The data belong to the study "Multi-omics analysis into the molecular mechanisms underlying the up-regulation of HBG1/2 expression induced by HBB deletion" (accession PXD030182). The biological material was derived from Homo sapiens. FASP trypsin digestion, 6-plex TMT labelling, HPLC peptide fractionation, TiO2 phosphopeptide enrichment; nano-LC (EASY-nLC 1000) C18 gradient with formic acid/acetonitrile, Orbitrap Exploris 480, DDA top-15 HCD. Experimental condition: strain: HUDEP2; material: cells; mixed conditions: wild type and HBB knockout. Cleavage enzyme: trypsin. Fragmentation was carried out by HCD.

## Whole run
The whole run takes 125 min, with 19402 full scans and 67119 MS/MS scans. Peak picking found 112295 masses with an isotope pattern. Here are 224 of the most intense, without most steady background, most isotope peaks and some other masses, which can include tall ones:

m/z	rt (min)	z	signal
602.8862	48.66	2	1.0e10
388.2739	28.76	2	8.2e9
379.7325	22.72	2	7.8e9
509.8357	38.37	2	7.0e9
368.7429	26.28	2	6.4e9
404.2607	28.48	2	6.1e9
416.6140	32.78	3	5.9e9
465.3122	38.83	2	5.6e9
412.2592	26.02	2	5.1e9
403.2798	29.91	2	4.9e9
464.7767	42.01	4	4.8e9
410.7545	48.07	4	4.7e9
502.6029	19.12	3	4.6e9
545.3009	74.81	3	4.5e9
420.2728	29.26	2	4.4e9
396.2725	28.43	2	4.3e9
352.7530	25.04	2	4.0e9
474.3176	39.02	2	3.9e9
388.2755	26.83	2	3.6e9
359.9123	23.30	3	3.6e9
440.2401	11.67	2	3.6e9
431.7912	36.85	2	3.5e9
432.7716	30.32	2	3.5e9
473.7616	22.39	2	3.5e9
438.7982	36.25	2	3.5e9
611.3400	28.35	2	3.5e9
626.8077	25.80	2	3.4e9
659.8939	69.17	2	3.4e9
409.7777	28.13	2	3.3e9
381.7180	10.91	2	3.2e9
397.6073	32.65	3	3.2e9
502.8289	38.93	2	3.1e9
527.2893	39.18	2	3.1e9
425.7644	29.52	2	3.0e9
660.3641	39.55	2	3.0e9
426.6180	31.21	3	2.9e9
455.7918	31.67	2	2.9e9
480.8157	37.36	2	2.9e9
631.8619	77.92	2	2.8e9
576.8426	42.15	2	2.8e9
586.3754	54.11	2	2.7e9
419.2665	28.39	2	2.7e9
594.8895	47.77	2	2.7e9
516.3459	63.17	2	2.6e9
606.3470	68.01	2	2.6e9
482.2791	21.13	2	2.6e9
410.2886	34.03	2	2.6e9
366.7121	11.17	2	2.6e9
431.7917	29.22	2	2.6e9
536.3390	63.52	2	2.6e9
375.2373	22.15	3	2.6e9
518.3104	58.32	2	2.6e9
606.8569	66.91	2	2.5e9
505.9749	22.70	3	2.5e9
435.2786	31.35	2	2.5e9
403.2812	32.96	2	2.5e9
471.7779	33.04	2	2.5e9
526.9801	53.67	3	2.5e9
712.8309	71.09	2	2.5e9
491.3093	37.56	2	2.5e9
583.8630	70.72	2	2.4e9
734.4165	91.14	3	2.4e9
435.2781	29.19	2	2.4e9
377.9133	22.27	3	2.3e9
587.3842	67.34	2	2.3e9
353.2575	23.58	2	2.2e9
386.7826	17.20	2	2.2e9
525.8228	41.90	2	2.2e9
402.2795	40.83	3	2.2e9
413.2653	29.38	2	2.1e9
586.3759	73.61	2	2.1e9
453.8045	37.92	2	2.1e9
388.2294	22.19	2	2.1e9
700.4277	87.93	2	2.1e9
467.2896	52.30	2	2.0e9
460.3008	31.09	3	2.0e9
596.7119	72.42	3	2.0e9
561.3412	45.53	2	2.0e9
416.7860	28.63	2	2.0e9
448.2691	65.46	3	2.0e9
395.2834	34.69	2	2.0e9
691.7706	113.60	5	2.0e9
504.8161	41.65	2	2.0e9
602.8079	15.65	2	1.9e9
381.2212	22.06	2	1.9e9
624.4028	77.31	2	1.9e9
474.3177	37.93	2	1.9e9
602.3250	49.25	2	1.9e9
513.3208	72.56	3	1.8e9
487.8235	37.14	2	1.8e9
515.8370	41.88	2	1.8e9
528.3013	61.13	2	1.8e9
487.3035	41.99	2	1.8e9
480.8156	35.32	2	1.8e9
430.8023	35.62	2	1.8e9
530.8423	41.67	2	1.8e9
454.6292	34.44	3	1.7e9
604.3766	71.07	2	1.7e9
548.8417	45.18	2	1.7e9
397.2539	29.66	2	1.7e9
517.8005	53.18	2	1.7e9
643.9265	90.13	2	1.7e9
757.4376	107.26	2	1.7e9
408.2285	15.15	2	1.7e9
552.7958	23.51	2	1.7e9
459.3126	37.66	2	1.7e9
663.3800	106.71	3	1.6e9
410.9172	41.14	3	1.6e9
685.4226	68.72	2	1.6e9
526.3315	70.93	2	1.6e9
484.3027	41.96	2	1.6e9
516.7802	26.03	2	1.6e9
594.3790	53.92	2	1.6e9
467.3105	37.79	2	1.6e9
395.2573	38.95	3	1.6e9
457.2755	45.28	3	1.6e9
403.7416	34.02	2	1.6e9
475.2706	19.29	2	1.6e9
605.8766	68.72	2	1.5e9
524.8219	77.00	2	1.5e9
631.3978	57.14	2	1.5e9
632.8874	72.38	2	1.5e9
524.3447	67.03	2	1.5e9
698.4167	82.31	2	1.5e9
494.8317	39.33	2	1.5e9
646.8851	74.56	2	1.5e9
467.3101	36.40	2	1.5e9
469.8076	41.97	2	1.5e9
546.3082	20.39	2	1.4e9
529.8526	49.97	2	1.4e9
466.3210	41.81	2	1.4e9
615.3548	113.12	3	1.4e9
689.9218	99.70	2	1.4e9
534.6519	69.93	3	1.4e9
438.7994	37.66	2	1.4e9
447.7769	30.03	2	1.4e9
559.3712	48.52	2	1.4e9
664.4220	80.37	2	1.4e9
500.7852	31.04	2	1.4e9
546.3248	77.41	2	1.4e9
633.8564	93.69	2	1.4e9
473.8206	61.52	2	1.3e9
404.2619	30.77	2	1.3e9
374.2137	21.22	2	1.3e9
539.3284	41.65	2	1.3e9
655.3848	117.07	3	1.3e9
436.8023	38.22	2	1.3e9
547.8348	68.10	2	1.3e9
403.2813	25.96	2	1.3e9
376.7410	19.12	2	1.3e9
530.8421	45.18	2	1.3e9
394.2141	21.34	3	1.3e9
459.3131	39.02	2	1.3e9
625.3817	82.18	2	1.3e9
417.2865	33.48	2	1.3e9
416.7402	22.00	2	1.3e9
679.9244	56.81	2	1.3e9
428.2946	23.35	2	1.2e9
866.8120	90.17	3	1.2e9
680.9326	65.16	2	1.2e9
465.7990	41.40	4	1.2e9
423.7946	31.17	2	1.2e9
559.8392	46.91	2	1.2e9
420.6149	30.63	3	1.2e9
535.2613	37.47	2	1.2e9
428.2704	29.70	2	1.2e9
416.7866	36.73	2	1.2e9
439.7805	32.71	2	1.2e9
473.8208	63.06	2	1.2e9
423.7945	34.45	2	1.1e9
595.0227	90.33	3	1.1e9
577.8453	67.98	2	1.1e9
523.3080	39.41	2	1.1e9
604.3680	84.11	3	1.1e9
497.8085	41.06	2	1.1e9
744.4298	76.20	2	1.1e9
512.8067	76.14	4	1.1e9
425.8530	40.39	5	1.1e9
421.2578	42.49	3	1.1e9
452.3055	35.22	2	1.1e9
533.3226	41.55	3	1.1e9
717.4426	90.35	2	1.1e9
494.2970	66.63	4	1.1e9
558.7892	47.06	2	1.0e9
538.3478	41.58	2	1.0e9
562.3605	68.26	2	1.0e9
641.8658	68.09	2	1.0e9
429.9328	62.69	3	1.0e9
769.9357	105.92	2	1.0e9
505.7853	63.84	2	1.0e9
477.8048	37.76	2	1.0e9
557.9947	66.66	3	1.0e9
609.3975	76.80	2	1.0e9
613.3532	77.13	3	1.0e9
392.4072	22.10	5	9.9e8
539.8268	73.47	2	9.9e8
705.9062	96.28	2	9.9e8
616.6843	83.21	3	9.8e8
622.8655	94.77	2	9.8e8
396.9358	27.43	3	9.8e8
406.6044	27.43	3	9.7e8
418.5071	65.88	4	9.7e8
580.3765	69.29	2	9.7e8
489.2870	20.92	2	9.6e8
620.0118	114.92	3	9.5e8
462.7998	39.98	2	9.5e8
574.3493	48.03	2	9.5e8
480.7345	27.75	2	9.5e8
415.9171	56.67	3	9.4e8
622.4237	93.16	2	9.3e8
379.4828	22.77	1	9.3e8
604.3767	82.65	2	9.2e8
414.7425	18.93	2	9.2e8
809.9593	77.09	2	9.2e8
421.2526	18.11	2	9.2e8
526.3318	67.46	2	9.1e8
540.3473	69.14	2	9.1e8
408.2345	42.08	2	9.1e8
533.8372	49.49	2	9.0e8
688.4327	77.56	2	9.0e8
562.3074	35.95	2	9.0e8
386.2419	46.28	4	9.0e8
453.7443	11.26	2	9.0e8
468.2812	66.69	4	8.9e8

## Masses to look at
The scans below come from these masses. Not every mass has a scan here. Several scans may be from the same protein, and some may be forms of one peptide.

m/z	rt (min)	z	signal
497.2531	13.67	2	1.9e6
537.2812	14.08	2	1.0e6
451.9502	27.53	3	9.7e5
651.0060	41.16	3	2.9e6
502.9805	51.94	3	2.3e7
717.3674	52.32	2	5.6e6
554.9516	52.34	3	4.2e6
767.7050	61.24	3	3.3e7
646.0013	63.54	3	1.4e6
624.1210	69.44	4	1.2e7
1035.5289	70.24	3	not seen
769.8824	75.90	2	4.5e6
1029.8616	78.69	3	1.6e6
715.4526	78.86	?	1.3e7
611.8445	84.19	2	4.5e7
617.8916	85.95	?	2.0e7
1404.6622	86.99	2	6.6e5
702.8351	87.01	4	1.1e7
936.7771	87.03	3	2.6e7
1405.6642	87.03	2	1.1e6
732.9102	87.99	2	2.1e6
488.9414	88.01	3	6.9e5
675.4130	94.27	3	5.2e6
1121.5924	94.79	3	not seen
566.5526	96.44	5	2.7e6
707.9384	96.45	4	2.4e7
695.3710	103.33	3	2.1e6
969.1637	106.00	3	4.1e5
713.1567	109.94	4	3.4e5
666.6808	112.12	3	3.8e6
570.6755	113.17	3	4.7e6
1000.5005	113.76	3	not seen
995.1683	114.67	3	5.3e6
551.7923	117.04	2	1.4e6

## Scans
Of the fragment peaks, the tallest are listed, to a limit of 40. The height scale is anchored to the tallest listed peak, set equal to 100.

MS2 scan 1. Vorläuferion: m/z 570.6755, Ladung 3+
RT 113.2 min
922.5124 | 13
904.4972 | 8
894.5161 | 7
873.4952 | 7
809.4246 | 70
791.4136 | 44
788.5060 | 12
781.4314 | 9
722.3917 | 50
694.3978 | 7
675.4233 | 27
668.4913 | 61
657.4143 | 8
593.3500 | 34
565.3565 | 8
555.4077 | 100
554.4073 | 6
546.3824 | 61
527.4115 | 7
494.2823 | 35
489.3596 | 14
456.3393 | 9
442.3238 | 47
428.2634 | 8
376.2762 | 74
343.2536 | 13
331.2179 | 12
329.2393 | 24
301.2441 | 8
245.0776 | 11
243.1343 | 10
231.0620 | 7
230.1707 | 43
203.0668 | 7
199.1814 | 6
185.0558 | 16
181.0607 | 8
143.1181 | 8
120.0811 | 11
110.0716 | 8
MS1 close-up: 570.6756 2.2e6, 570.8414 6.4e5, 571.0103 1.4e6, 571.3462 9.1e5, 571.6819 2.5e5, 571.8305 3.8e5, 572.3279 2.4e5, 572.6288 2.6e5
Interpretation: (+229.16)-TYVESILEGIK(+229.16), probability 99%
Source protein: N6-Methyl-AMP deaminase (MAPDA, Q6DHV7)
Interpreted peaks:
ion	m/z
y1	376.2762
y2	489.3596
y3	546.3824
y4	675.4233
y5	788.5060
b1	331.2179
b2	494.2823
b3	593.3500
b4	722.3917
b5	809.4246
b6	922.5124
y4-H2O	657.4143
b5-H2O	791.4136
b6-H2O	904.4972
a3	565.3565
a4	694.3978
a5	781.4314
a6	894.5161
int LE	243.1343
cleaved tag	230.1707

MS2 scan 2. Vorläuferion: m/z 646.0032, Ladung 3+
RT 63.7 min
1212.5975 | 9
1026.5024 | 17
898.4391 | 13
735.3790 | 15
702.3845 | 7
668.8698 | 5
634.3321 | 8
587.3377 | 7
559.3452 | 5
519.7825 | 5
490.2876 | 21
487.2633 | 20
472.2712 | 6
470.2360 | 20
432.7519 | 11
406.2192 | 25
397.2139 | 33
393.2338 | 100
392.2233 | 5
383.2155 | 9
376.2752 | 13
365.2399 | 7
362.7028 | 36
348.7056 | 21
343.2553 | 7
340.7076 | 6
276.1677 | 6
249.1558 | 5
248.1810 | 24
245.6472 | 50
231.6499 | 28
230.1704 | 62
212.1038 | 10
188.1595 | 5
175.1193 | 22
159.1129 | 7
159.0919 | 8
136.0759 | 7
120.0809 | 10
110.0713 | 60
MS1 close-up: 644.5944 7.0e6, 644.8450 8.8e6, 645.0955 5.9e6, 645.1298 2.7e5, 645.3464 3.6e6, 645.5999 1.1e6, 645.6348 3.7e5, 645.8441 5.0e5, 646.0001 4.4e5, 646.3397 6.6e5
Interpretation: (+229.16)-YPPHSVQYTFPNTR, probability 99%
Source protein: Nuclear receptor corepressor 1 (NCOR1, O75376)
Interpreted peaks:
ion	m/z
y1	175.1193
y2	276.1677
y4	487.2633
y5	634.3321
y6	735.3790
y7	898.4391
y8	1026.5024
y10	1212.5975
b1	393.2338
b2	490.2876
b3	587.3377
b4++	362.7028
b5++	406.2192
b7++	519.7825
y4-NH3	470.2360
b2-H2O	472.2712
b5-H2O++	397.2139
a1	365.2399
a3	559.3452
int PN	212.1038
Imm-H	110.0713
Imm-F	120.0809
Imm-Y	136.0759
cleaved tag	230.1704

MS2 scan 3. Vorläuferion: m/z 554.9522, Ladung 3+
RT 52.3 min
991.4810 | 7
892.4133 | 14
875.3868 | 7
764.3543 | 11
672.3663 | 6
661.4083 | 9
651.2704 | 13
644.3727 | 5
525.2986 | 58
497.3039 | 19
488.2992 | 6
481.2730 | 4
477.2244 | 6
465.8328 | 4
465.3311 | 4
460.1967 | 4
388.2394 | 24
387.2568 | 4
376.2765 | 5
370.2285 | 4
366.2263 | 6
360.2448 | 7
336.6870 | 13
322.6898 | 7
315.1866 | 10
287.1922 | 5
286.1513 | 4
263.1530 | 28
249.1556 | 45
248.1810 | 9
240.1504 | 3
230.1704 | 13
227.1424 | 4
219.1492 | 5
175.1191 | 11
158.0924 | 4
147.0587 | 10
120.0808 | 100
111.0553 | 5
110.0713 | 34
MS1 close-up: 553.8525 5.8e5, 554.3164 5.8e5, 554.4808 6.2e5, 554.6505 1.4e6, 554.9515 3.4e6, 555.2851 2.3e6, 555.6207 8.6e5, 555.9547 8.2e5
Interpretation: [+229.1629]-GTHFVQLC[+71.0371]C[+71.0371]QR, probability 90%
Source protein: Methylcrotonoyl-CoA carboxylase beta chain, mitochondrial (MCCC2, Q9HCC0)
Interpreted peaks:
ion	m/z
y1	175.1191
y3	477.2244
y4	651.2704
y5	764.3543
y6	892.4133
y7	991.4810
b1	287.1922
b2	388.2394
b3	525.2986
b3++	263.1530
b4	672.3663
b4++	336.6870
y1-NH3	158.0924
y2-NH3	286.1513
y3-NH3	460.1967
y6-NH3	875.3868
b2-H2O	370.2285
a2	360.2448
a3	497.3039
a4	644.3727
Imm-H	110.0713
Imm-F	120.0808
cleaved tag	230.1704

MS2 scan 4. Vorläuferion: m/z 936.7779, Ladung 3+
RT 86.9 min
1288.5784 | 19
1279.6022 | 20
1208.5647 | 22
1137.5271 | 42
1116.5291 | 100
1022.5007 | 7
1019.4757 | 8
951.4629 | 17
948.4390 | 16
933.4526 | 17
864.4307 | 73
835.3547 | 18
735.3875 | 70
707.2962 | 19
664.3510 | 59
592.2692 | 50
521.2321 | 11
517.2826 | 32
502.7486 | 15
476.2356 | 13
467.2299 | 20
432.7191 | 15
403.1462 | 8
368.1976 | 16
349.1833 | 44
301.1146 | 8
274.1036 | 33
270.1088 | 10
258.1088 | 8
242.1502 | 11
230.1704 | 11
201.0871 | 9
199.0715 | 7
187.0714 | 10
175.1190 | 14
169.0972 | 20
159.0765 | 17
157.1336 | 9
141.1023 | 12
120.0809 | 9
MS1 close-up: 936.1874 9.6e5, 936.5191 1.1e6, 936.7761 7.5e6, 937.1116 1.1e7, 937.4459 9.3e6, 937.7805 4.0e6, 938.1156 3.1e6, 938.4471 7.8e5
Interpretation: (+229.16)-GTEFAESADAALQGDPALQDAGDSSR, probability 99%
Source protein: Glycophorin-C (GYPC, P04921)
Interpreted peaks:
ion	m/z
y1	175.1190
y3	349.1833
y5	521.2321
y6	592.2692
y7	707.2962
y8	835.3547
y9	948.4390
y10	1019.4757
y11	1116.5291
y13	1288.5784
b3	517.2826
b4	664.3510
b5	735.3875
b6	864.4307
b7	951.4629
b8	1022.5007
b9	1137.5271
b10	1208.5647
b11	1279.6022
b7-H2O	933.4526
int PA-CO	141.1023
int SA	159.0765
int PA	169.0972
int AD	187.0714
int AE	201.0871
int LQ	242.1502
int ADA	258.1088
int GDP	270.1088
int SAD	274.1036
int QGD	301.1146
int ESAD	403.1462
Imm-F	120.0809
cleaved tag	230.1704

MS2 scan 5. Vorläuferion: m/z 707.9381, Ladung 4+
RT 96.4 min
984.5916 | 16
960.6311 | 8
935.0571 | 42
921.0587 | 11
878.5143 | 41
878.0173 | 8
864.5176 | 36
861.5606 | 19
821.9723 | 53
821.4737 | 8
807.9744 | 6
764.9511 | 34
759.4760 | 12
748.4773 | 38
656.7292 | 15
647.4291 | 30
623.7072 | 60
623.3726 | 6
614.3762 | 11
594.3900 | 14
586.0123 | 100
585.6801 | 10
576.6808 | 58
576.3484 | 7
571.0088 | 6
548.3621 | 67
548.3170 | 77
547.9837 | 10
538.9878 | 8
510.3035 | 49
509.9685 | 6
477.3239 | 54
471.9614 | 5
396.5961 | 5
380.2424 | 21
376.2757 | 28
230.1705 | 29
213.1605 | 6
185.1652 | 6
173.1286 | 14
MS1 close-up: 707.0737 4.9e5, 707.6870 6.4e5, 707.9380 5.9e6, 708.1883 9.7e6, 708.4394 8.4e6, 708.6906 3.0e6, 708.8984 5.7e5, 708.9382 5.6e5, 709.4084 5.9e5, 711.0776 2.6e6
Interpretation: (+229.16)-K(+229.16)GDAK(+229.16)PEDNLLVLTVATK(+229.16), probability 99%
Source protein: Procollagen-lysine,2-oxoglutarate 5-dioxygenase 1 (PLOD1, Q02809)
Interpreted peaks:
ion	m/z
y1	376.2757
y2	477.3239
y3	548.3621
y4	647.4291
y5	748.4773
y6	861.5606
y7	960.6311
b3	759.4760
b3++	380.2424
b5++	594.3900
b5+++	396.5961
b7+++	471.9614
b8++	764.9511
b8+++	510.3035
b9++	821.9723
b9+++	548.3170
b10++	878.5143
b10+++	586.0123
b11++	935.0571
b11+++	623.7072
b12++	984.5916
b12+++	656.7292
int LV-CO	185.1652
int LV	213.1605
cleaved tag	230.1705

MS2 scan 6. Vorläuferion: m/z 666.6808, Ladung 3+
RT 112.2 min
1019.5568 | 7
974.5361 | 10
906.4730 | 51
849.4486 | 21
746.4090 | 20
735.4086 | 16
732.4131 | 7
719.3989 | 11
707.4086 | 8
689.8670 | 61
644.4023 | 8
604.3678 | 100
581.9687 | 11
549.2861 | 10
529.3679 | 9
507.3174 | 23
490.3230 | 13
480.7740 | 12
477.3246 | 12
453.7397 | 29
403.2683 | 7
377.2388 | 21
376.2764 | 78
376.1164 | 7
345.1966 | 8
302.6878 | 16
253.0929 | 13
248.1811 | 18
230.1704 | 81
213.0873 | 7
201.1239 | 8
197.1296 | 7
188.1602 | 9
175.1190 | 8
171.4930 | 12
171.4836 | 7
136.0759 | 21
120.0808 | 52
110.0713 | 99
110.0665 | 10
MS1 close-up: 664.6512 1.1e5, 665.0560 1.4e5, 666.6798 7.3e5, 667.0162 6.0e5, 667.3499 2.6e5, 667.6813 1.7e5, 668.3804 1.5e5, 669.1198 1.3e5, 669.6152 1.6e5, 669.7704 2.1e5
Interpretation: (+229.16)-FINMNGLMEDPMK(+229.16), probability 99%
Source protein: Nuclear receptor corepressor 1 (NCOR1, O75376)
Interpreted peaks:
ion	m/z
y1	376.2764
y2	507.3174
y3++	302.6878
y4	719.3989
b1	377.2388
b2	490.3230
b3	604.3678
b4	735.4086
b5	849.4486
b6	906.4730
b7	1019.5568
a4	707.4086
int DP	213.0873
int MED	376.1164
Imm-F	120.0808
cleaved tag	230.1704

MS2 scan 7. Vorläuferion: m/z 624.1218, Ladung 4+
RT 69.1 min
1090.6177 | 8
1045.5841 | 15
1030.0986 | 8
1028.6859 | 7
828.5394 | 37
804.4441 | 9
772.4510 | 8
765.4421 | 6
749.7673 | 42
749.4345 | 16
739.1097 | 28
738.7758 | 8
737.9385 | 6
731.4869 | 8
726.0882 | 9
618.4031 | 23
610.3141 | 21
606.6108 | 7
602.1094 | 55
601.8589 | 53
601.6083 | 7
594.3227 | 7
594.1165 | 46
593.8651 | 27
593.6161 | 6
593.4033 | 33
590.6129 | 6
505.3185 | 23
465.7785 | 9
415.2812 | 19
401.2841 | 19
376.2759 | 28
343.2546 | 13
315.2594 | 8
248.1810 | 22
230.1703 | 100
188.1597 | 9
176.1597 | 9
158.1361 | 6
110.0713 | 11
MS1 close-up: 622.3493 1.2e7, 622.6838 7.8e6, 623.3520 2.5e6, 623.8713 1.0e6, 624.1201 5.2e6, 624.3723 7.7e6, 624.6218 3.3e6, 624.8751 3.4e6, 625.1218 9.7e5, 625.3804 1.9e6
Interpretation: [+229.1629]-LK[+229.1629]EC[+71.0371]C[+71.0371]EK[+229.1629]PLLEK[+229.1629] with an M+2 precursor, probability 90%
Source protein: Albumin (ALB, P02768)
Interpreted peaks:
ion	m/z
y1	376.2759
y2	505.3185
y3	618.4031
y4	731.4869
y5	828.5394
y6++	593.4033
b1	343.2546
b3++	415.2812
a1	315.2594
cleaved tag	230.1703

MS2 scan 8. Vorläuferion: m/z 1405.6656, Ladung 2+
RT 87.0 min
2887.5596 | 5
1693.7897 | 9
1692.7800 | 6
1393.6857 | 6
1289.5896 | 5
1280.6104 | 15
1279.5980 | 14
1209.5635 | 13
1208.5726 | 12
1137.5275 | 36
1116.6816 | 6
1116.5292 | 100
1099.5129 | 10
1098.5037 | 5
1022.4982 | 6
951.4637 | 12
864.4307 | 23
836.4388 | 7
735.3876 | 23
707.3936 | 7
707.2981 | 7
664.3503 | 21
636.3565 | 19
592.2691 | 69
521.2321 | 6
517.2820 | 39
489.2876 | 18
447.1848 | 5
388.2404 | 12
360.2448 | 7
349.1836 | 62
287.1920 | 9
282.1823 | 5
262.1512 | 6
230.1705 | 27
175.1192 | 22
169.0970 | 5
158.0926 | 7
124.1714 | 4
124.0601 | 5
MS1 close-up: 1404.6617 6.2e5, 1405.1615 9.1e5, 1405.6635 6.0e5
Interpretation: (+229.16)-GTEFAESADAALQGDPALQDAGDSSR with an M+2 precursor, probability 99%
Source protein: Glycophorin-C (GYPC, P04921)
Interpreted peaks:
ion	m/z
y1	175.1192
y2	262.1512
y3	349.1836
y5	521.2321
y6	592.2691
y7	707.2981
y11	1116.5292
b1	287.1920
b2	388.2404
b3	517.2820
b4	664.3503
b5	735.3876
b6	864.4307
b7	951.4637
b8	1022.4982
b9	1137.5275
b10	1208.5726
b11	1279.5980
b15	1692.7800
y1-NH3	158.0926
y4-NH3	447.1848
a2	360.2448
a3	489.2876
a4	636.3565
a5	707.3936
a6	836.4388
int PA	169.0970
int PAL	282.1823
cleaved tag	230.1705
b11 iso1	1280.6104
b15 iso1	1693.7897

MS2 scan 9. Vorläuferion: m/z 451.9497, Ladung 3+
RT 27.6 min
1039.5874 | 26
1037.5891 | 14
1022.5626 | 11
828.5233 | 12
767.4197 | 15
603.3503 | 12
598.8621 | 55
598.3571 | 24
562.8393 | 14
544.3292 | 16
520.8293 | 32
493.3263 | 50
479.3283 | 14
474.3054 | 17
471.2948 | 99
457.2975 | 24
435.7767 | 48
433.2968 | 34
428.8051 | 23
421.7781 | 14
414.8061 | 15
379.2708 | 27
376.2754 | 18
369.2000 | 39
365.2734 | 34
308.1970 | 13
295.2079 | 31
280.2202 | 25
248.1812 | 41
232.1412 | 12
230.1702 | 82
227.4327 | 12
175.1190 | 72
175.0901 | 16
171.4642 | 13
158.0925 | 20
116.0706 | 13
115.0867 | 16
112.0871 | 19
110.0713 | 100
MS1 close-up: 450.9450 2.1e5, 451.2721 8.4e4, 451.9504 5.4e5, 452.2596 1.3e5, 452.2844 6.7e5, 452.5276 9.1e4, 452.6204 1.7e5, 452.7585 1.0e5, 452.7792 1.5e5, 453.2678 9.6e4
Interpretation: (+229.16)-K(+229.16)GLVEHGR, probability 99%
Source protein: Nuclear receptor corepressor 1 (NCOR1, O75376)
Interpreted peaks:
ion	m/z
y1	175.1190
y2	232.1412
y3	369.2000
y7	767.4197
b3++	379.2708
b4++	428.8051
b5++	493.3263
y1-NH3	158.0925
Imm-H	110.0713
Imm-R-NH3	112.0871
cleaved tag	230.1702

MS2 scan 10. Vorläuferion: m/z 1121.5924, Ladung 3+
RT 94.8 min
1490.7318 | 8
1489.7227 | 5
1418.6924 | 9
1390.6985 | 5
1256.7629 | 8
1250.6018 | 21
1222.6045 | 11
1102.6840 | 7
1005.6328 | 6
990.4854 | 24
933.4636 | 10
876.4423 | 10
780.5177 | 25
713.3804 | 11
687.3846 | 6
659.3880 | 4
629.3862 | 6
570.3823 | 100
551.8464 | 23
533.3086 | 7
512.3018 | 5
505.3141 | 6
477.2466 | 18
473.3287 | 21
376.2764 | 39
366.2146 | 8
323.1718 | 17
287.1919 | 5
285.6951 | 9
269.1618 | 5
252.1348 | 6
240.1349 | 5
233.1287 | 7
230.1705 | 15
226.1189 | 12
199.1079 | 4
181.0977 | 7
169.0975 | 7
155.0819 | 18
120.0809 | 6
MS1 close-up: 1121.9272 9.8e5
Interpretation: (+229.16)-GPQSNYGGPYPAAPTFGSQPGPPQPLPPK(+229.16), probability 99%
Source protein: Protein transport protein Sec24C (SEC24C, P53992)
Interpreted peaks:
ion	m/z
y1	376.2764
y2	473.3287
y3	570.3823
y3++	285.6951
y5	780.5177
y7	1005.6328
y8	1102.6840
y8++	551.8464
y10	1256.7629
b1	287.1919
b3	512.3018
b5	713.3804
b6	876.4423
b7	933.4636
b8	990.4854
b10	1250.6018
b12	1418.6924
b13	1489.7227
a10	1222.6045
a12	1390.6985
int GP	155.0819
int PA	169.0975
int PT-H2O	181.0977
int PT	199.1079
int PQ	226.1189
int PAA	240.1349
int PGP	252.1348
int PPQ	323.1718
int PGPPQ	477.2466
int PPQPL	533.3086
Imm-F	120.0809
cleaved tag	230.1705
b13 iso1	1490.7318

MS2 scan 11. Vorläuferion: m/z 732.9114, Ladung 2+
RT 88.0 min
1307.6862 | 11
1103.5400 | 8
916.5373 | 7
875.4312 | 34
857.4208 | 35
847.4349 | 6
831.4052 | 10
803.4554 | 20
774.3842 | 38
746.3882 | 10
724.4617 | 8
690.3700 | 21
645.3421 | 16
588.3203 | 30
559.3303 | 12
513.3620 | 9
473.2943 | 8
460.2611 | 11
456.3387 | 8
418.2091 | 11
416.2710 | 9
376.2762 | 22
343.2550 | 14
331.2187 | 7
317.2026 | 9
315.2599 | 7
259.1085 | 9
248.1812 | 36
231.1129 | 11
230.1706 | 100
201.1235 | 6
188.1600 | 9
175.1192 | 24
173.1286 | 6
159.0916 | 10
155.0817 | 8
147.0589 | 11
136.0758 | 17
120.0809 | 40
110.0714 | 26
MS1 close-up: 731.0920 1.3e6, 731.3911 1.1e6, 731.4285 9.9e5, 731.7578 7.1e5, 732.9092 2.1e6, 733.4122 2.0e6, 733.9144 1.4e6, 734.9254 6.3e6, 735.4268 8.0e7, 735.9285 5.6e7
Interpretation: (+229.16)-TEVMLLNPYR, probability 99%
Source protein: PMS1 protein homolog 1 (PMS1, P54277)
Interpreted peaks:
ion	m/z
y1	175.1192
b1	331.2187
b2	460.2611
b3	559.3303
b4	690.3700
b5	803.4554
b6	916.5373
y3-NH3	418.2091
y5-NH3	645.3421
Imm-Y	136.0758
cleaved tag	230.1706

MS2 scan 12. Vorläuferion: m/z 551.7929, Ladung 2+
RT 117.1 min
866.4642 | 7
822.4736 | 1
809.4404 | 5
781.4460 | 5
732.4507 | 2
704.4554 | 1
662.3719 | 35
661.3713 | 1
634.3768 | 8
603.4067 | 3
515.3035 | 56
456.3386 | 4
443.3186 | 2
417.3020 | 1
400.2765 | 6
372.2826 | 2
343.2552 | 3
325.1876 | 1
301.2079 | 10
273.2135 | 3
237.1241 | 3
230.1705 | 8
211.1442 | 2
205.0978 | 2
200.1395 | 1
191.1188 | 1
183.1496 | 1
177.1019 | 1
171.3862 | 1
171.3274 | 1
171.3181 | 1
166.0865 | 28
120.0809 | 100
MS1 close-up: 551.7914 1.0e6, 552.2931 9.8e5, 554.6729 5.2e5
Interpretation: (+229.16)-AVDFFGAF, probability 99%
Source protein: Protein transport protein Sec24C (SEC24C, P53992)
Interpreted peaks:
ion	m/z
y1	166.0865
y2	237.1241
b1	301.2079
b2	400.2765
b3	515.3035
b4	662.3719
b5	809.4404
b6	866.4642
a1	273.2135
a2	372.2826
a4	634.3768
a5	781.4460
int FG-CO	177.1019
int FG	205.0978
Imm-F	120.0809
cleaved tag	230.1705

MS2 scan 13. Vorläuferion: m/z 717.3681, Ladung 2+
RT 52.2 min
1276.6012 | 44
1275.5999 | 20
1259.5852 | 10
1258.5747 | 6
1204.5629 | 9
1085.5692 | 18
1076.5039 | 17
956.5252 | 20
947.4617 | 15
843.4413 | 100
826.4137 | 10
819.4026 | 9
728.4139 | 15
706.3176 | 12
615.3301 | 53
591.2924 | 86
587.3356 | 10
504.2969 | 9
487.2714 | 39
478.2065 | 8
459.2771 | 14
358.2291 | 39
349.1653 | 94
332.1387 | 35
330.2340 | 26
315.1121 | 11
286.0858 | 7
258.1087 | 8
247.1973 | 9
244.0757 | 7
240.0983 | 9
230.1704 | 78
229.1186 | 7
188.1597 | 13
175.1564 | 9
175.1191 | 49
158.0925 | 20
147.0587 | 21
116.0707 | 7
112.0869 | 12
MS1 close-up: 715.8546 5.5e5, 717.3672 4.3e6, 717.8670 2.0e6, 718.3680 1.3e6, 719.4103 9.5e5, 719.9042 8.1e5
Interpretation: [+229.1629]-QEQIDLEC[+71.0371]R, probability 90%
Source protein: Nuclear receptor corepressor 1 (NCOR1, O75376)
Interpreted peaks:
ion	m/z
y1	175.1191
y2	349.1653
y3	478.2065
y4	591.2924
y5	706.3176
y6	819.4026
y7	947.4617
y8	1076.5039
b1	358.2291
b2	487.2714
b3	615.3301
b4	728.4139
b5	843.4413
b6	956.5252
b7	1085.5692
y1-NH3	158.0925
y2-NH3	332.1387
b5-NH3	826.4137
a1	330.2340
a2	459.2771
a3	587.3356
int ID	229.1186
int EQ-H2O	240.0983
int EQ	258.1087
Imm-R-NH3	112.0869
cleaved tag	230.1704

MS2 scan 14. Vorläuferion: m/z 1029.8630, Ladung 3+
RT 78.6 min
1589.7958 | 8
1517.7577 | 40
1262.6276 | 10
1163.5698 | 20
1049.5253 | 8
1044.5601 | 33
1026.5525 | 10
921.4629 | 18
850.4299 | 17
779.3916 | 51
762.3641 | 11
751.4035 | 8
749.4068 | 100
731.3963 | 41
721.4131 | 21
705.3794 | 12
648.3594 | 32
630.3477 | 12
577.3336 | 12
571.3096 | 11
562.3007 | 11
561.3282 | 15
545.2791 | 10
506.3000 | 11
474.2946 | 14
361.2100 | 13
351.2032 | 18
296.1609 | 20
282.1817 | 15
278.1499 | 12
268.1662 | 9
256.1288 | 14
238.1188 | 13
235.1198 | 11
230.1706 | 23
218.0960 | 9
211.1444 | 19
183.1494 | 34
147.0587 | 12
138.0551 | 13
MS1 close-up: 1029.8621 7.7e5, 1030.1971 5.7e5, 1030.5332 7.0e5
Interpretation: [+229.1629]-MLSSTPPTPIAC[+71.0371]APSAVNQAAPHQQNR, probability 90%
Source protein: Nuclear receptor corepressor 1 (NCOR1, O75376)
Interpreted peaks:
ion	m/z
y4	545.2791
y6	779.3916
y7	850.4299
y8	921.4629
y9	1049.5253
y10	1163.5698
y11	1262.6276
y14	1517.7577
b1	361.2100
b2	474.2946
b3	561.3282
b4	648.3594
b5	749.4068
b8	1044.5601
y6-NH3	762.3641
b4-H2O	630.3477
b5-H2O	731.3963
b8-H2O	1026.5525
a5	721.4131
int PI-CO	183.1494
int PI	211.1444
int PH	235.1198
int APS-H2O	238.1188
int APS	256.1288
int TPP-H2O	278.1499
int PIA	282.1817
int TPP	296.1609
int PPTPI	506.3000
int PPTPIA	577.3336
cleaved tag	230.1706

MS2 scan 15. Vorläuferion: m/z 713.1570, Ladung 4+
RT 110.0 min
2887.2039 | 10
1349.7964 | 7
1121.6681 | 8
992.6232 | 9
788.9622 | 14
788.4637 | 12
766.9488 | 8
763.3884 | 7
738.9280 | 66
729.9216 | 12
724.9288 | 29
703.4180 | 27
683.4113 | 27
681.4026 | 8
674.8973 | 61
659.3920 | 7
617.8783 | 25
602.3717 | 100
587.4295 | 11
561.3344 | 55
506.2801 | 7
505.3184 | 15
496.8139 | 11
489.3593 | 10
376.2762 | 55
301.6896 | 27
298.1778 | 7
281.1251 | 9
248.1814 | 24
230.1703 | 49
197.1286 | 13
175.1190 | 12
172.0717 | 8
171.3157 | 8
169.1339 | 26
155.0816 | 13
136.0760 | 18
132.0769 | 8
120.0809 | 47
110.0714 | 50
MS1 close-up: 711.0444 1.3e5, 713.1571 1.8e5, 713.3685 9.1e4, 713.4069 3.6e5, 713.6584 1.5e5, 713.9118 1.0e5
Interpretation: (+229.16)-K(+229.16)LYEEINQVFGNGPVTPEK(+229.16), probability 99%
Source protein: Cytochrome P450 20A1 (CYP20A1, Q6UW02)
Interpreted peaks:
ion	m/z
y1	376.2762
y2	505.3184
y3	602.3717
y3++	301.6896
y4	703.4180
b1	587.4295
b4	992.6232
b4++	496.8139
b5	1121.6681
b5++	561.3344
b6++	617.8783
b7++	674.8973
b8++	738.9280
b9++	788.4637
b8-H2O++	729.9216
int GP	155.0816
int PV-CO	169.1339
int GN	172.0717
int PV	197.1286
int PVT	298.1778
Imm-F	120.0809
Imm-Y	136.0760
cleaved tag	230.1703
b9++ iso1	788.9622

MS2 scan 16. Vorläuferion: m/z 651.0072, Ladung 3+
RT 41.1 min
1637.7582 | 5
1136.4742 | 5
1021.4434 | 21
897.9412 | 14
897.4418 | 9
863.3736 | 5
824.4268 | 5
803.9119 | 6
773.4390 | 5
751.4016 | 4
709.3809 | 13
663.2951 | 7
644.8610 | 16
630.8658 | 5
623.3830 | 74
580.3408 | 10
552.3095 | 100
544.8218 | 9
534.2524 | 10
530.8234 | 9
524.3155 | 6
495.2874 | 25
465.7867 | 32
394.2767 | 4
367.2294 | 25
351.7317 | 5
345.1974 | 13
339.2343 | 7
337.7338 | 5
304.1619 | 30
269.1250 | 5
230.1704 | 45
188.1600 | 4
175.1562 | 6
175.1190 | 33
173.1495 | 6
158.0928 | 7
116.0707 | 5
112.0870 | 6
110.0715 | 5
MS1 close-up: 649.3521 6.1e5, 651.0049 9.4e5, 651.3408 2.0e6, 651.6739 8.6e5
Interpretation: (+229.16)-DK(+229.16)IDGTAEETEER, probability 99%
Source protein: Nuclear receptor corepressor 1 (NCOR1, O75376)
Interpreted peaks:
ion	m/z
y1	175.1190
y2	304.1619
y4	534.2524
y5	663.2951
y7	863.3736
y9	1021.4434
y10	1136.4742
y12++	803.9119
b1	345.1974
b2++	351.7317
b4++	465.7867
b6++	544.8218
b7++	580.3408
b8++	644.8610
b9++	709.3809
b11++	824.4268
y1-NH3	158.0928
Imm-R-NH3	112.0870
cleaved tag	230.1704

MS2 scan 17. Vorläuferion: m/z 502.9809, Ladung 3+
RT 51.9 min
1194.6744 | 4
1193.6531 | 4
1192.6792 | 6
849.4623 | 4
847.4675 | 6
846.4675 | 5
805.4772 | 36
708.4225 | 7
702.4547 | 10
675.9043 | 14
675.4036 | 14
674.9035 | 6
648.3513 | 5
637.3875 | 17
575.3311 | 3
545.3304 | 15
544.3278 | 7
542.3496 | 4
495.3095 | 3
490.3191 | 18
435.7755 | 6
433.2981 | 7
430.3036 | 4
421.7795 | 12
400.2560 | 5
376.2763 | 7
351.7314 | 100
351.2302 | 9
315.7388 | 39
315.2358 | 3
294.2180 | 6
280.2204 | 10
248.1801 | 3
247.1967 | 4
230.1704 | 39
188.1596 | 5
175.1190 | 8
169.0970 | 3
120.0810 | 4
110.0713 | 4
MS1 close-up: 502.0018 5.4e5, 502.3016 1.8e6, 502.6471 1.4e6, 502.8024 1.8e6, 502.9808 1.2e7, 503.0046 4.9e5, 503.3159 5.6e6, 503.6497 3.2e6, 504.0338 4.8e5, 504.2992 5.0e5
Interpretation: (+229.16)-K(+229.16)DPAFGGK(+229.16), probability 99%
Source protein: Nuclear receptor corepressor 1 (NCOR1, O75376)
Interpreted peaks:
ion	m/z
y1	376.2763
y2	433.2981
y3	490.3191
y4	637.3875
y5	708.4225
y6	805.4772
b1++	294.2180
b2	702.4547
b2++	351.7314
b3++	400.2560
b4++	435.7755
int PA	169.0970
Imm-F	120.0810
cleaved tag	230.1704

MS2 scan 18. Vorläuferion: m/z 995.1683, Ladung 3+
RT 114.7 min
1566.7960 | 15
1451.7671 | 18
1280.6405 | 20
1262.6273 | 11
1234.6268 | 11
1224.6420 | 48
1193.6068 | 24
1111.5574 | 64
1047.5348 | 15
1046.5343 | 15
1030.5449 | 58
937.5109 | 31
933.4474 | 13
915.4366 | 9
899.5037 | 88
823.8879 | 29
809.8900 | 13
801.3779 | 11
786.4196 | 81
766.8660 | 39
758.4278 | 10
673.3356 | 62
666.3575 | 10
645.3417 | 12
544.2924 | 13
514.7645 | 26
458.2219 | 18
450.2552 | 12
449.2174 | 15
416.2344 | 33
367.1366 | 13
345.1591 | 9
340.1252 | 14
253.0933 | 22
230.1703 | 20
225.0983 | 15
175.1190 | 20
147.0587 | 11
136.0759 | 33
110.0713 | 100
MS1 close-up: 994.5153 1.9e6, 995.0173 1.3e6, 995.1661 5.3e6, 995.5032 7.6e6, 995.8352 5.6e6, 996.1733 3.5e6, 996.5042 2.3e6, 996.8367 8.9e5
Interpretation: [+229.1629]-ADQELLMYSHDNIIC[+71.0371]GITSVAFSR, probability 90%
Source protein: Guanine nucleotide-binding protein G(I)/G(S)/G(T) subunit beta-2 (GNB2, P62879)
Interpreted peaks:
ion	m/z
y1	175.1190
y6	666.3575
y9	937.5109
y10	1111.5574
y11	1224.6420
y13	1451.7671
y14	1566.7960
b2	416.2344
b3	544.2924
b4	673.3356
b5	786.4196
b6	899.5037
b7	1030.5449
b8	1193.6068
b9	1280.6405
b11++	766.8660
b12++	823.8879
b9-H2O	1262.6273
a4	645.3417
a5	758.4278
int SH	225.0983
int HD	253.0933
int SHD	340.1252
int IC[+71.0371]G	345.1591
int HDN	367.1366
Imm-H	110.0713
Imm-Y	136.0759
cleaved tag	230.1703

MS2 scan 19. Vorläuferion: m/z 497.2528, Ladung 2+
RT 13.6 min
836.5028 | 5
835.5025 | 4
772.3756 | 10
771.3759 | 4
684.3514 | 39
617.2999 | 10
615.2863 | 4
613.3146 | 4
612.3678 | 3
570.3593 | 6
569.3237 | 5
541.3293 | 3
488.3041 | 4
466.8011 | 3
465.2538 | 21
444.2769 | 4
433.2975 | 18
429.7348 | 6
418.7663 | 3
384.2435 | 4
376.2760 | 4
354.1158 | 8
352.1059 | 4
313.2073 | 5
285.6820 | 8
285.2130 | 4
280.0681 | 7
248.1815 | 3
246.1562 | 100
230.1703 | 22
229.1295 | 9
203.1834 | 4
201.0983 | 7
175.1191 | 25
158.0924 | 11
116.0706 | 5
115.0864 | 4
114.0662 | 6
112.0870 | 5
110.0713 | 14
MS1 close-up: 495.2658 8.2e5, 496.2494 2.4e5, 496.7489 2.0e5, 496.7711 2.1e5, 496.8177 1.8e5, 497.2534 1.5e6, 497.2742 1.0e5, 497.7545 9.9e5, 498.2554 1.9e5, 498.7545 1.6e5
Interpretation: (+229.16)-M(+15.99)ANADAR, probability 95%
Source protein: Procollagen-lysine,2-oxoglutarate 5-dioxygenase 1 (PLOD1, Q02809)
Interpreted peaks:
ion	m/z
y1	175.1191
y2	246.1562
y6	617.2999
y1-NH3	158.0924
y2-NH3	229.1295
b2-CH4SO	384.2435
b4-CH4SO	569.3237
b5-CH4SO	684.3514
prec-CH4SO++	465.2538
Imm-R-NH3	112.0870
cleaved tag	230.1703

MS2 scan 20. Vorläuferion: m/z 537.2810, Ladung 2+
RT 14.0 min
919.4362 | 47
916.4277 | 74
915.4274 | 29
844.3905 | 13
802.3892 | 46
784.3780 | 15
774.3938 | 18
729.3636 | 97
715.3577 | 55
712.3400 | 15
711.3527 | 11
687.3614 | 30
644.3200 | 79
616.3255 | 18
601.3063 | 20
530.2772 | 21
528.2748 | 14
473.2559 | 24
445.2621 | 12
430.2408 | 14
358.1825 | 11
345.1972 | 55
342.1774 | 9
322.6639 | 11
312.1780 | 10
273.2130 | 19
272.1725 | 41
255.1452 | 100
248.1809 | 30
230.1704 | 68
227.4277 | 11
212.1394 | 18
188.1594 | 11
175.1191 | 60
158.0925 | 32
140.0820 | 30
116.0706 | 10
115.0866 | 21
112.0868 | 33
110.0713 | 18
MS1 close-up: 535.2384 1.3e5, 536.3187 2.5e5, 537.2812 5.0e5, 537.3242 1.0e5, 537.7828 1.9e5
Interpretation: (+229.16)-DQGNASPR, probability 99%
Source protein: Protein transport protein Sec24C (SEC24C, P53992) (or a close relative)
Interpreted peaks:
ion	m/z
y1	175.1191
y2	272.1725
y4	430.2408
y6	601.3063
y7	729.3636
b1	345.1972
b2	473.2559
b3	530.2772
b4	644.3200
b5	715.3577
b6	802.3892
y1-NH3	158.0925
y2-NH3	255.1452
y3-NH3	342.1774
y7-H2O	711.3527
y7-NH3	712.3400
b6-H2O	784.3780
a2	445.2621
a4	616.3255
a5	687.3614
a6	774.3938
prec-H2O++	528.2748
Imm-R-NH3	112.0868
cleaved tag	230.1704

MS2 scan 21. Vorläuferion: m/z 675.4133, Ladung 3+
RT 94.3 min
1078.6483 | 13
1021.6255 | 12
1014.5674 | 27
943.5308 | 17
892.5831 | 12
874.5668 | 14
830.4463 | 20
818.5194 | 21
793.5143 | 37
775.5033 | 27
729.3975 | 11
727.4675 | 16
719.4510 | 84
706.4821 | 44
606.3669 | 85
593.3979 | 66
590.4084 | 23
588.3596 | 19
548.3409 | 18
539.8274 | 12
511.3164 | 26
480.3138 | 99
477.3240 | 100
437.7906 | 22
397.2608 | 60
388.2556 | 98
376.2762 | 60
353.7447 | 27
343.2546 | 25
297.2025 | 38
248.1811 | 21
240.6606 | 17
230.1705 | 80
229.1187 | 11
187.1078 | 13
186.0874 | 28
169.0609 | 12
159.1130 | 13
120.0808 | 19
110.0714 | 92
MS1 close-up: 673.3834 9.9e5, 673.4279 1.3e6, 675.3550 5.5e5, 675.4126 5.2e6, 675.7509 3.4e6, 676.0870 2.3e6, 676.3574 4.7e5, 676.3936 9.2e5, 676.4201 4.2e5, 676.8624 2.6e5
Interpretation: (+229.16)-LHLLSVEGQVIETK(+229.16), probability 99%
Source protein: Cytochrome P450 20A1 (CYP20A1, Q6UW02)
Interpreted peaks:
ion	m/z
y1	376.2762
y2	477.3240
y3	606.3669
y4	719.4510
y5	818.5194
b1	343.2546
b2	480.3138
b2++	240.6606
b3	593.3979
b3++	297.2025
b4	706.4821
b4++	353.7447
b5	793.5143
b5++	397.2608
b6	892.5831
b7	1021.6255
b7++	511.3164
b8	1078.6483
b8++	539.8274
y3-H2O	588.3596
b5-H2O	775.5033
b5-H2O++	388.2556
b6-H2O	874.5668
b6-H2O++	437.7906
int SV-CO	159.1130
int GQ	186.0874
int SV	187.1078
int VE	229.1187
Imm-H	110.0714
cleaved tag	230.1705

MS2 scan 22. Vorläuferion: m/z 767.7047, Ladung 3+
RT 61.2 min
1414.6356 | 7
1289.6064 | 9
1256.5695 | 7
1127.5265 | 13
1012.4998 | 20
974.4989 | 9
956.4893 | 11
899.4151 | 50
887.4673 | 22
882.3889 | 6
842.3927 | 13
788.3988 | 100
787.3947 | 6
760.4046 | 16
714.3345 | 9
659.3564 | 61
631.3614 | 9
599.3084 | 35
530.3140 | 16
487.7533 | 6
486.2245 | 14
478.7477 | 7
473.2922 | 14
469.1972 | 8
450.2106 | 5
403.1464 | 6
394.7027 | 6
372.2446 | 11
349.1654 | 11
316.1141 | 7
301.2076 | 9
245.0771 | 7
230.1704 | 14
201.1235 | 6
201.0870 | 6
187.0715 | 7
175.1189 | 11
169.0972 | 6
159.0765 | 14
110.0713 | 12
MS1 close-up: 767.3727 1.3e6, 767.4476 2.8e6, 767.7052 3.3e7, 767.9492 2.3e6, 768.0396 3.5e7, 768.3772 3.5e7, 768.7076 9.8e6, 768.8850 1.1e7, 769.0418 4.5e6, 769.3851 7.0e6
Interpretation: [+229.1629]-AATGEEVSAEDLGGADLHC[+71.0371]R, probability 90%
Source protein: Methylcrotonoyl-CoA carboxylase beta chain, mitochondrial (MCCC2, Q9HCC0)
Interpreted peaks:
ion	m/z
y1	175.1189
y2	349.1654
y3	486.2245
y4	599.3084
y5	714.3345
y7	842.3927
y8	899.4151
y8++	450.2106
y9	1012.4998
y10	1127.5265
y11	1256.5695
y13	1414.6356
b1	301.2076
b2	372.2446
b3	473.2922
b4	530.3140
b5	659.3564
b6	788.3988
b7	887.4673
b8	974.4989
b11	1289.6064
y3-NH3	469.1972
y8-NH3	882.3889
b8-H2O	956.4893
a5	631.3614
a6	760.4046
int TG	159.0765
int GE	187.0715
int AE	201.0870
int ED	245.0771
int GEE	316.1141
int SAED	403.1464
Imm-H	110.0713
cleaved tag	230.1704

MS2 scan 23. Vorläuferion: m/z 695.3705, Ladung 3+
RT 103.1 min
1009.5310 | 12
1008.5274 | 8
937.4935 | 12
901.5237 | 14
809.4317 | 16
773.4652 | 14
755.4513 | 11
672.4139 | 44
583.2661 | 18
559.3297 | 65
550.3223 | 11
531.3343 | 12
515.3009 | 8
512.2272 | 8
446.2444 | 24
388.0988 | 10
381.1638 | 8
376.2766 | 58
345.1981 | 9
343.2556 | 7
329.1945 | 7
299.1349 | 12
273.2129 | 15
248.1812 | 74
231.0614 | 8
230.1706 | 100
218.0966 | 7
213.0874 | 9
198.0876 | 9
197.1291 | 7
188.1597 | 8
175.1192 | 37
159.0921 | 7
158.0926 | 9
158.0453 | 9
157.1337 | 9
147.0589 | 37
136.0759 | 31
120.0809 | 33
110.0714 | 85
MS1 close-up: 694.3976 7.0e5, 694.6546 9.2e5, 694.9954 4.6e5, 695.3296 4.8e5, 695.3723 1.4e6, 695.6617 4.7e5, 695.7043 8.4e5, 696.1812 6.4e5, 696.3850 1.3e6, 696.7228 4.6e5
Interpretation: [+229.1629]-DTLITQC[+71.0371]AQILAC[+71.0371]YR with an M+1 precursor, probability 90%
Source protein: Protein transport protein Sec24C (SEC24C, P53992)
Interpreted peaks:
ion	m/z
y1	175.1192
y3	512.2272
y4	583.2661
y6	809.4317
y7	937.4935
y8	1008.5274
b1	345.1981
b2	446.2444
b3	559.3297
b4	672.4139
b5	773.4652
b6	901.5237
y1-NH3	158.0926
b5-H2O	755.4513
a3	531.3343
Imm-Y	136.0759
cleaved tag	230.1706
y8 iso1	1009.5310

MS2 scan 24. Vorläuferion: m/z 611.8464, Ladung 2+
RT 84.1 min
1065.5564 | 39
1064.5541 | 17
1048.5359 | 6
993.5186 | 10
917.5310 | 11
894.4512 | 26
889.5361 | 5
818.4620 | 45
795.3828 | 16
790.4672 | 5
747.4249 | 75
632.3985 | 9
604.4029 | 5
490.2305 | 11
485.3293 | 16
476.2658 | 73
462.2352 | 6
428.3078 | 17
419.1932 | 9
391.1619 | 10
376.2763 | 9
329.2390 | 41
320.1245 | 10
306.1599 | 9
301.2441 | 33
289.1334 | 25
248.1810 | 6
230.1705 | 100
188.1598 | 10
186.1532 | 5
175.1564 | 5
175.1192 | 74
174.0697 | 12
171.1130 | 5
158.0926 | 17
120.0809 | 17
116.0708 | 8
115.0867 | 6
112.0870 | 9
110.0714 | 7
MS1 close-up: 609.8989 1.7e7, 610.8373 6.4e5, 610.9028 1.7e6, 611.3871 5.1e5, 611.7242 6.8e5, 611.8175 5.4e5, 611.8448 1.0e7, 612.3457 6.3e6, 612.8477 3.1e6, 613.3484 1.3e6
Interpretation: (+229.16)-VVGFDAVMR, probability 99%
Source protein: Protein transport protein Sec24C (SEC24C, P53992)
Interpreted peaks:
ion	m/z
y1	175.1192
y2	306.1599
y4	476.2658
y7	795.3828
y8	894.4512
b1	329.2390
b2	428.3078
b3	485.3293
b4	632.3985
b5	747.4249
b6	818.4620
b7	917.5310
y1-NH3	158.0926
y2-NH3	289.1334
a1	301.2441
a4	604.4029
a6	790.4672
a7	889.5361
int AV	171.1130
int GFD	320.1245
int GFDA	391.1619
int VGFD	419.1932
Imm-R-NH3	112.0870
Imm-F	120.0809
cleaved tag	230.1705

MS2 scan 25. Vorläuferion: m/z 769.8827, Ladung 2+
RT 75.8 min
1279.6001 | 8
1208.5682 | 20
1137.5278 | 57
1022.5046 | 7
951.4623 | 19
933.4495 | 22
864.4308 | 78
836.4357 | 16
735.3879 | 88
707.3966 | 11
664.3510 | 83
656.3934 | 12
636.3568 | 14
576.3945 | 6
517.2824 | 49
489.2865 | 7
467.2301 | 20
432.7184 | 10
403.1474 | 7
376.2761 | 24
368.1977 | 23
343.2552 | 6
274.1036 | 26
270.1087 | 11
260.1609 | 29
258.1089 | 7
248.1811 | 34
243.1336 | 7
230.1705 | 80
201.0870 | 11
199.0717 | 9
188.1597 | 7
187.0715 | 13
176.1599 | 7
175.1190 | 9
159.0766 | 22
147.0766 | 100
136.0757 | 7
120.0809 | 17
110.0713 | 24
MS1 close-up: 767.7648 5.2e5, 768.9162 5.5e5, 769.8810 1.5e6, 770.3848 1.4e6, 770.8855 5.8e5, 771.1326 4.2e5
Relative to scan 4, the neutral mass is about 1269.56 Da lighter. Recurring here: scan 4's b4, b5, b6, b7, b8, b9, b10 and b11.
Interpretation: (+229.16)-GTEFAESADAALQ, probability 99%
Source protein: Glycophorin-C (GYPC, P04921)
Interpreted peaks:
ion	m/z
y1	147.0766
y2	260.1609
b3	517.2824
b4	664.3510
b5	735.3879
b6	864.4308
b7	951.4623
b8	1022.5046
b9	1137.5278
b10	1208.5682
b11	1279.6001
y2-NH3	243.1336
b7-H2O	933.4495
a3	489.2865
a4	636.3568
a5	707.3966
a6	836.4357
int SA	159.0766
int AD	187.0715
int AE	201.0870
int ADA	258.1089
int SAD	274.1036
int ESAD	403.1474
Imm-F	120.0809
cleaved tag	230.1705

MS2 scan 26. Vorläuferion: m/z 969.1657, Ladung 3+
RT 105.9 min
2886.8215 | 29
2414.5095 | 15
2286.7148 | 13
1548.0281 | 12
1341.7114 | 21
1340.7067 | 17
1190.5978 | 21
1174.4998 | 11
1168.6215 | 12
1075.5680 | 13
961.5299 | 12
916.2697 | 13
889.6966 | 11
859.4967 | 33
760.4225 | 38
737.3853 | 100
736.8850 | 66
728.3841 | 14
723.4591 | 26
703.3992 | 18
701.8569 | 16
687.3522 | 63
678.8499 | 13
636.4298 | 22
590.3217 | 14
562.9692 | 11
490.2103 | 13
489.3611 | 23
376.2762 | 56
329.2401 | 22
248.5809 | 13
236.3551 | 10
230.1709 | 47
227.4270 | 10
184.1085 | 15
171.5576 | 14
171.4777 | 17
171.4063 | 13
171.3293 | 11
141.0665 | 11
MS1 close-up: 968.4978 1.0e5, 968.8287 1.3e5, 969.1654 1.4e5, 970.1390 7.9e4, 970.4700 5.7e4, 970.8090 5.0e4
Interpretation: [+229.1629]-VSC[+71.0371]LGVTDDGM[+15.9949]AVATGSWDSFLK[+229.1629] with an M+1 precursor, probability 90%
Source protein: Guanine nucleotide-binding protein G(I)/G(S)/G(T) subunit beta-2 (GNB2, P62879) (or a close relative)
Interpreted peaks:
ion	m/z
y1	376.2762
y2	489.3611
y3	636.4298
y4	723.4591
y8	1168.6215
y10	1340.7067
b1	329.2401
b3	590.3217
b4	703.3992
b5	760.4225
b6	859.4967
b8	1075.5680
b9	1190.5978
cleaved tag	230.1709
y10 iso1	1341.7114

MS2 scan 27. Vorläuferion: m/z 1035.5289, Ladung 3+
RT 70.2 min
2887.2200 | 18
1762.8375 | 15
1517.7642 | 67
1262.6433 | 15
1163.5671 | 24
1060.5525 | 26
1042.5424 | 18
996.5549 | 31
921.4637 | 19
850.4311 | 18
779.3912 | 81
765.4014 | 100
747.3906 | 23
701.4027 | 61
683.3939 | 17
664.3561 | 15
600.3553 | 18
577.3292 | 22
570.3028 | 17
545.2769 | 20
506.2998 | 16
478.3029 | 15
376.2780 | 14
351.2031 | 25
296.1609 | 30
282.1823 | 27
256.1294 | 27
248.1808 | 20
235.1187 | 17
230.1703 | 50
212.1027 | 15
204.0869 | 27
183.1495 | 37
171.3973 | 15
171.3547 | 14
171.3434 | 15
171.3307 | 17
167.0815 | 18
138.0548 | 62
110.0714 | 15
Interpretation: [+229.1629]-M[+15.9949]LSSTPPTPIAC[+71.0371]APSAVNQAAPHQQNR with an M+1 precursor, probability 90%
Source protein: Nuclear receptor corepressor 1 (NCOR1, O75376)
Interpreted peaks:
ion	m/z
y4	545.2769
y6	779.3912
y7	850.4311
y8	921.4637
y10	1163.5671
y11	1262.6433
y14	1517.7642
y16	1762.8375
b3	577.3292
b4	664.3561
b5	765.4014
b8	1060.5525
b4-CH4SO	600.3553
b5-CH4SO	701.4027
b5-H2O	747.3906
b8-CH4SO	996.5549
b8-H2O	1042.5424
int PH	235.1187
int APS	256.1294
int PIA	282.1823
int TPP	296.1609
int PPTPI	506.2998
Imm-H	110.0714
cleaved tag	230.1703

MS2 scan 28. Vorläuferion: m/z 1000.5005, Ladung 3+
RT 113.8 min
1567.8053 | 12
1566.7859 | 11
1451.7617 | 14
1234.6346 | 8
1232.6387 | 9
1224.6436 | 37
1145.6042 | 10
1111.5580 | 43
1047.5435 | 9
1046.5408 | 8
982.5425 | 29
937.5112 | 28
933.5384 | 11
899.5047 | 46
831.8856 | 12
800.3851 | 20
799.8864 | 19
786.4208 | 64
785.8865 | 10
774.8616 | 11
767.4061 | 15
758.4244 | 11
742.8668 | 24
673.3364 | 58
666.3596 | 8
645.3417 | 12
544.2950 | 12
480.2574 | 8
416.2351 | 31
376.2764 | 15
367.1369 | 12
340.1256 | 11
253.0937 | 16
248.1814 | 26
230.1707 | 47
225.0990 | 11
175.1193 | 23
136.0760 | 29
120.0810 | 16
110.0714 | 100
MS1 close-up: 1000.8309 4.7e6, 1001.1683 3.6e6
Against scan 18, the neutral mass is about 16.00 Da heavier. Shared peaks include that scan's b6, y1, y6, y9, y10, y11, y13 and y14. Shifted by that mass, divided by the ion's charge: scan 18's b7 to 1046.5408, b11++ to 774.8616, b12++ to 831.8856.
Interpretation: [+229.1629]-ADQELLM[+15.9949]YSHDNIIC[+71.0371]GITSVAFSR, probability 90%
Source protein: Guanine nucleotide-binding protein G(I)/G(S)/G(T) subunit beta-2 (GNB2, P62879)
Interpreted peaks:
ion	m/z
y1	175.1193
y4	480.2574
y6	666.3596
y7	767.4061
y9	937.5112
y10	1111.5580
y11	1224.6436
y13	1451.7617
y14	1566.7859
b2	416.2351
b3	544.2950
b4	673.3364
b5	786.4208
b6	899.5047
b7	1046.5408
b11++	774.8616
b12++	831.8856
b7-CH4SO	982.5425
b8-CH4SO	1145.6042
b9-CH4SO	1232.6387
a4	645.3417
a5	758.4244
int SH	225.0990
int HD	253.0937
int SHD	340.1256
int HDN	367.1369
Imm-H	110.0714
Imm-F	120.0810
Imm-Y	136.0760
cleaved tag	230.1707
b7 iso1	1047.5435

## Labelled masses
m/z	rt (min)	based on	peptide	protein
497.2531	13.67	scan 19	(+229.16)-M(+15.99)ANADAR	PLOD1
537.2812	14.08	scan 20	(+229.16)-DQGNASPR	SEC24C (or a close relative)
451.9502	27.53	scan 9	(+229.16)-K(+229.16)GLVEHGR	NCOR1
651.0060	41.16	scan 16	(+229.16)-DK(+229.16)IDGTAEETEER	NCOR1
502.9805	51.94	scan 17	(+229.16)-K(+229.16)DPAFGGK(+229.16)	NCOR1
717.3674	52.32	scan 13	[+229.1629]-QEQIDLEC[+71.0371]R	NCOR1
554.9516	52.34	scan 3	[+229.1629]-GTHFVQLC[+71.0371]C[+71.0371]QR	MCCC2
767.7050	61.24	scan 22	[+229.1629]-AATGEEVSAEDLGGADLHC[+71.0371]R	MCCC2
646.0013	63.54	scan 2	(+229.16)-YPPHSVQYTFPNTR	NCOR1
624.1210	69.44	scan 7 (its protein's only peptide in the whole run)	[+229.1629]-LK[+229.1629]EC[+71.0371]C[+71.0371]EK[+229.1629]PLLEK[+229.1629] with an M+2 precursor	ALB (rests on one peptide)
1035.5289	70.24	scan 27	[+229.1629]-M[+15.9949]LSSTPPTPIAC[+71.0371]APSAVNQAAPHQQNR with an M+1 precursor	NCOR1
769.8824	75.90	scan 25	(+229.16)-GTEFAESADAALQ	GYPC
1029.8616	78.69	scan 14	[+229.1629]-MLSSTPPTPIAC[+71.0371]APSAVNQAAPHQQNR	NCOR1
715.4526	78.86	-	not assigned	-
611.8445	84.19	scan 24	(+229.16)-VVGFDAVMR	SEC24C
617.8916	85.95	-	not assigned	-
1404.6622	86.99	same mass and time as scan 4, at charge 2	(+229.16)-GTEFAESADAALQGDPALQDAGDSSR	GYPC
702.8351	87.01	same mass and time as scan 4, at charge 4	(+229.16)-GTEFAESADAALQGDPALQDAGDSSR	GYPC
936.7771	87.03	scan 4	(+229.16)-GTEFAESADAALQGDPALQDAGDSSR	GYPC
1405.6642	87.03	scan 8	(+229.16)-GTEFAESADAALQGDPALQDAGDSSR with an M+2 precursor	GYPC
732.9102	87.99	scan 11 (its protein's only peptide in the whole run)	(+229.16)-TEVMLLNPYR	PMS1 (rests on one peptide)
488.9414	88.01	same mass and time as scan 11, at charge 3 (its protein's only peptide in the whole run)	(+229.16)-TEVMLLNPYR	PMS1 (rests on one peptide)
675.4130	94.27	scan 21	(+229.16)-LHLLSVEGQVIETK(+229.16)	CYP20A1
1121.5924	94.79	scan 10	(+229.16)-GPQSNYGGPYPAAPTFGSQPGPPQPLPPK(+229.16)	SEC24C
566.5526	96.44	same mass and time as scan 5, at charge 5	(+229.16)-K(+229.16)GDAK(+229.16)PEDNLLVLTVATK(+229.16)	PLOD1
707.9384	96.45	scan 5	(+229.16)-K(+229.16)GDAK(+229.16)PEDNLLVLTVATK(+229.16)	PLOD1
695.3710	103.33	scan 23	[+229.1629]-DTLITQC[+71.0371]AQILAC[+71.0371]YR with an M+1 precursor	SEC24C
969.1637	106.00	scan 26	[+229.1629]-VSC[+71.0371]LGVTDDGM[+15.9949]AVATGSWDSFLK[+229.1629] with an M+1 precursor	GNB2 (or a close relative)
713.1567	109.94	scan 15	(+229.16)-K(+229.16)LYEEINQVFGNGPVTPEK(+229.16)	CYP20A1
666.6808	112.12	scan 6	(+229.16)-FINMNGLMEDPMK(+229.16)	NCOR1
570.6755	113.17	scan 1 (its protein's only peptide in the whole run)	(+229.16)-TYVESILEGIK(+229.16)	MAPDA (rests on one peptide)
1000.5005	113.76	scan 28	[+229.1629]-ADQELLM[+15.9949]YSHDNIIC[+71.0371]GITSVAFSR	GNB2
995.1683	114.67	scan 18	[+229.1629]-ADQELLMYSHDNIIC[+71.0371]GITSVAFSR	GNB2
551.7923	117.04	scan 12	(+229.16)-AVDFFGAF	SEC24C

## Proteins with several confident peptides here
- Scans 2, 6, 9, 13, 14, 16, 17 and 27: 7 peptides of Nuclear receptor corepressor 1 (NCOR1, O75376). These scans cover residues 20-33, 145-152, 417-429, 552-564, 638-645, 980-988 and 2392-2418 of its 2440 residues.
- Scans 3 and 22: 2 peptides of Methylcrotonoyl-CoA carboxylase beta chain, mitochondrial (MCCC2, Q9HCC0). These scans cover residues 249-268 and 384-394 of its 563 residues.
- Scans 4, 8 and 25: 2 peptides of Glycophorin-C (GYPC, P04921). These scans cover residues 98-123 of its 128 residues.
- Scans 5 and 19: 2 peptides of Procollagen-lysine,2-oxoglutarate 5-dioxygenase 1 (PLOD1, Q02809). These scans cover residues 19-36 and 356-362 of its 727 residues.
- Scans 10, 12, 20, 23 and 24: 5 peptides of Protein transport protein Sec24C (SEC24C, P53992). These scans cover residues 291-319, 365-372, 746-754, 763-770 and 869-883 of its 1094 residues. 1 of the peptides could also come from a close relative.
- Scans 15 and 21: 2 peptides of Cytochrome P450 20A1 (CYP20A1, Q6UW02). These scans cover residues 301-319 and 430-443 of its 462 residues.
- Scans 18, 26 and 28: 2 peptides of Guanine nucleotide-binding protein G(I)/G(S)/G(T) subunit beta-2 (GNB2, P62879). These scans cover residues 257-280 and 315-337 of its 340 residues. 1 of the peptides could also come from a close relative.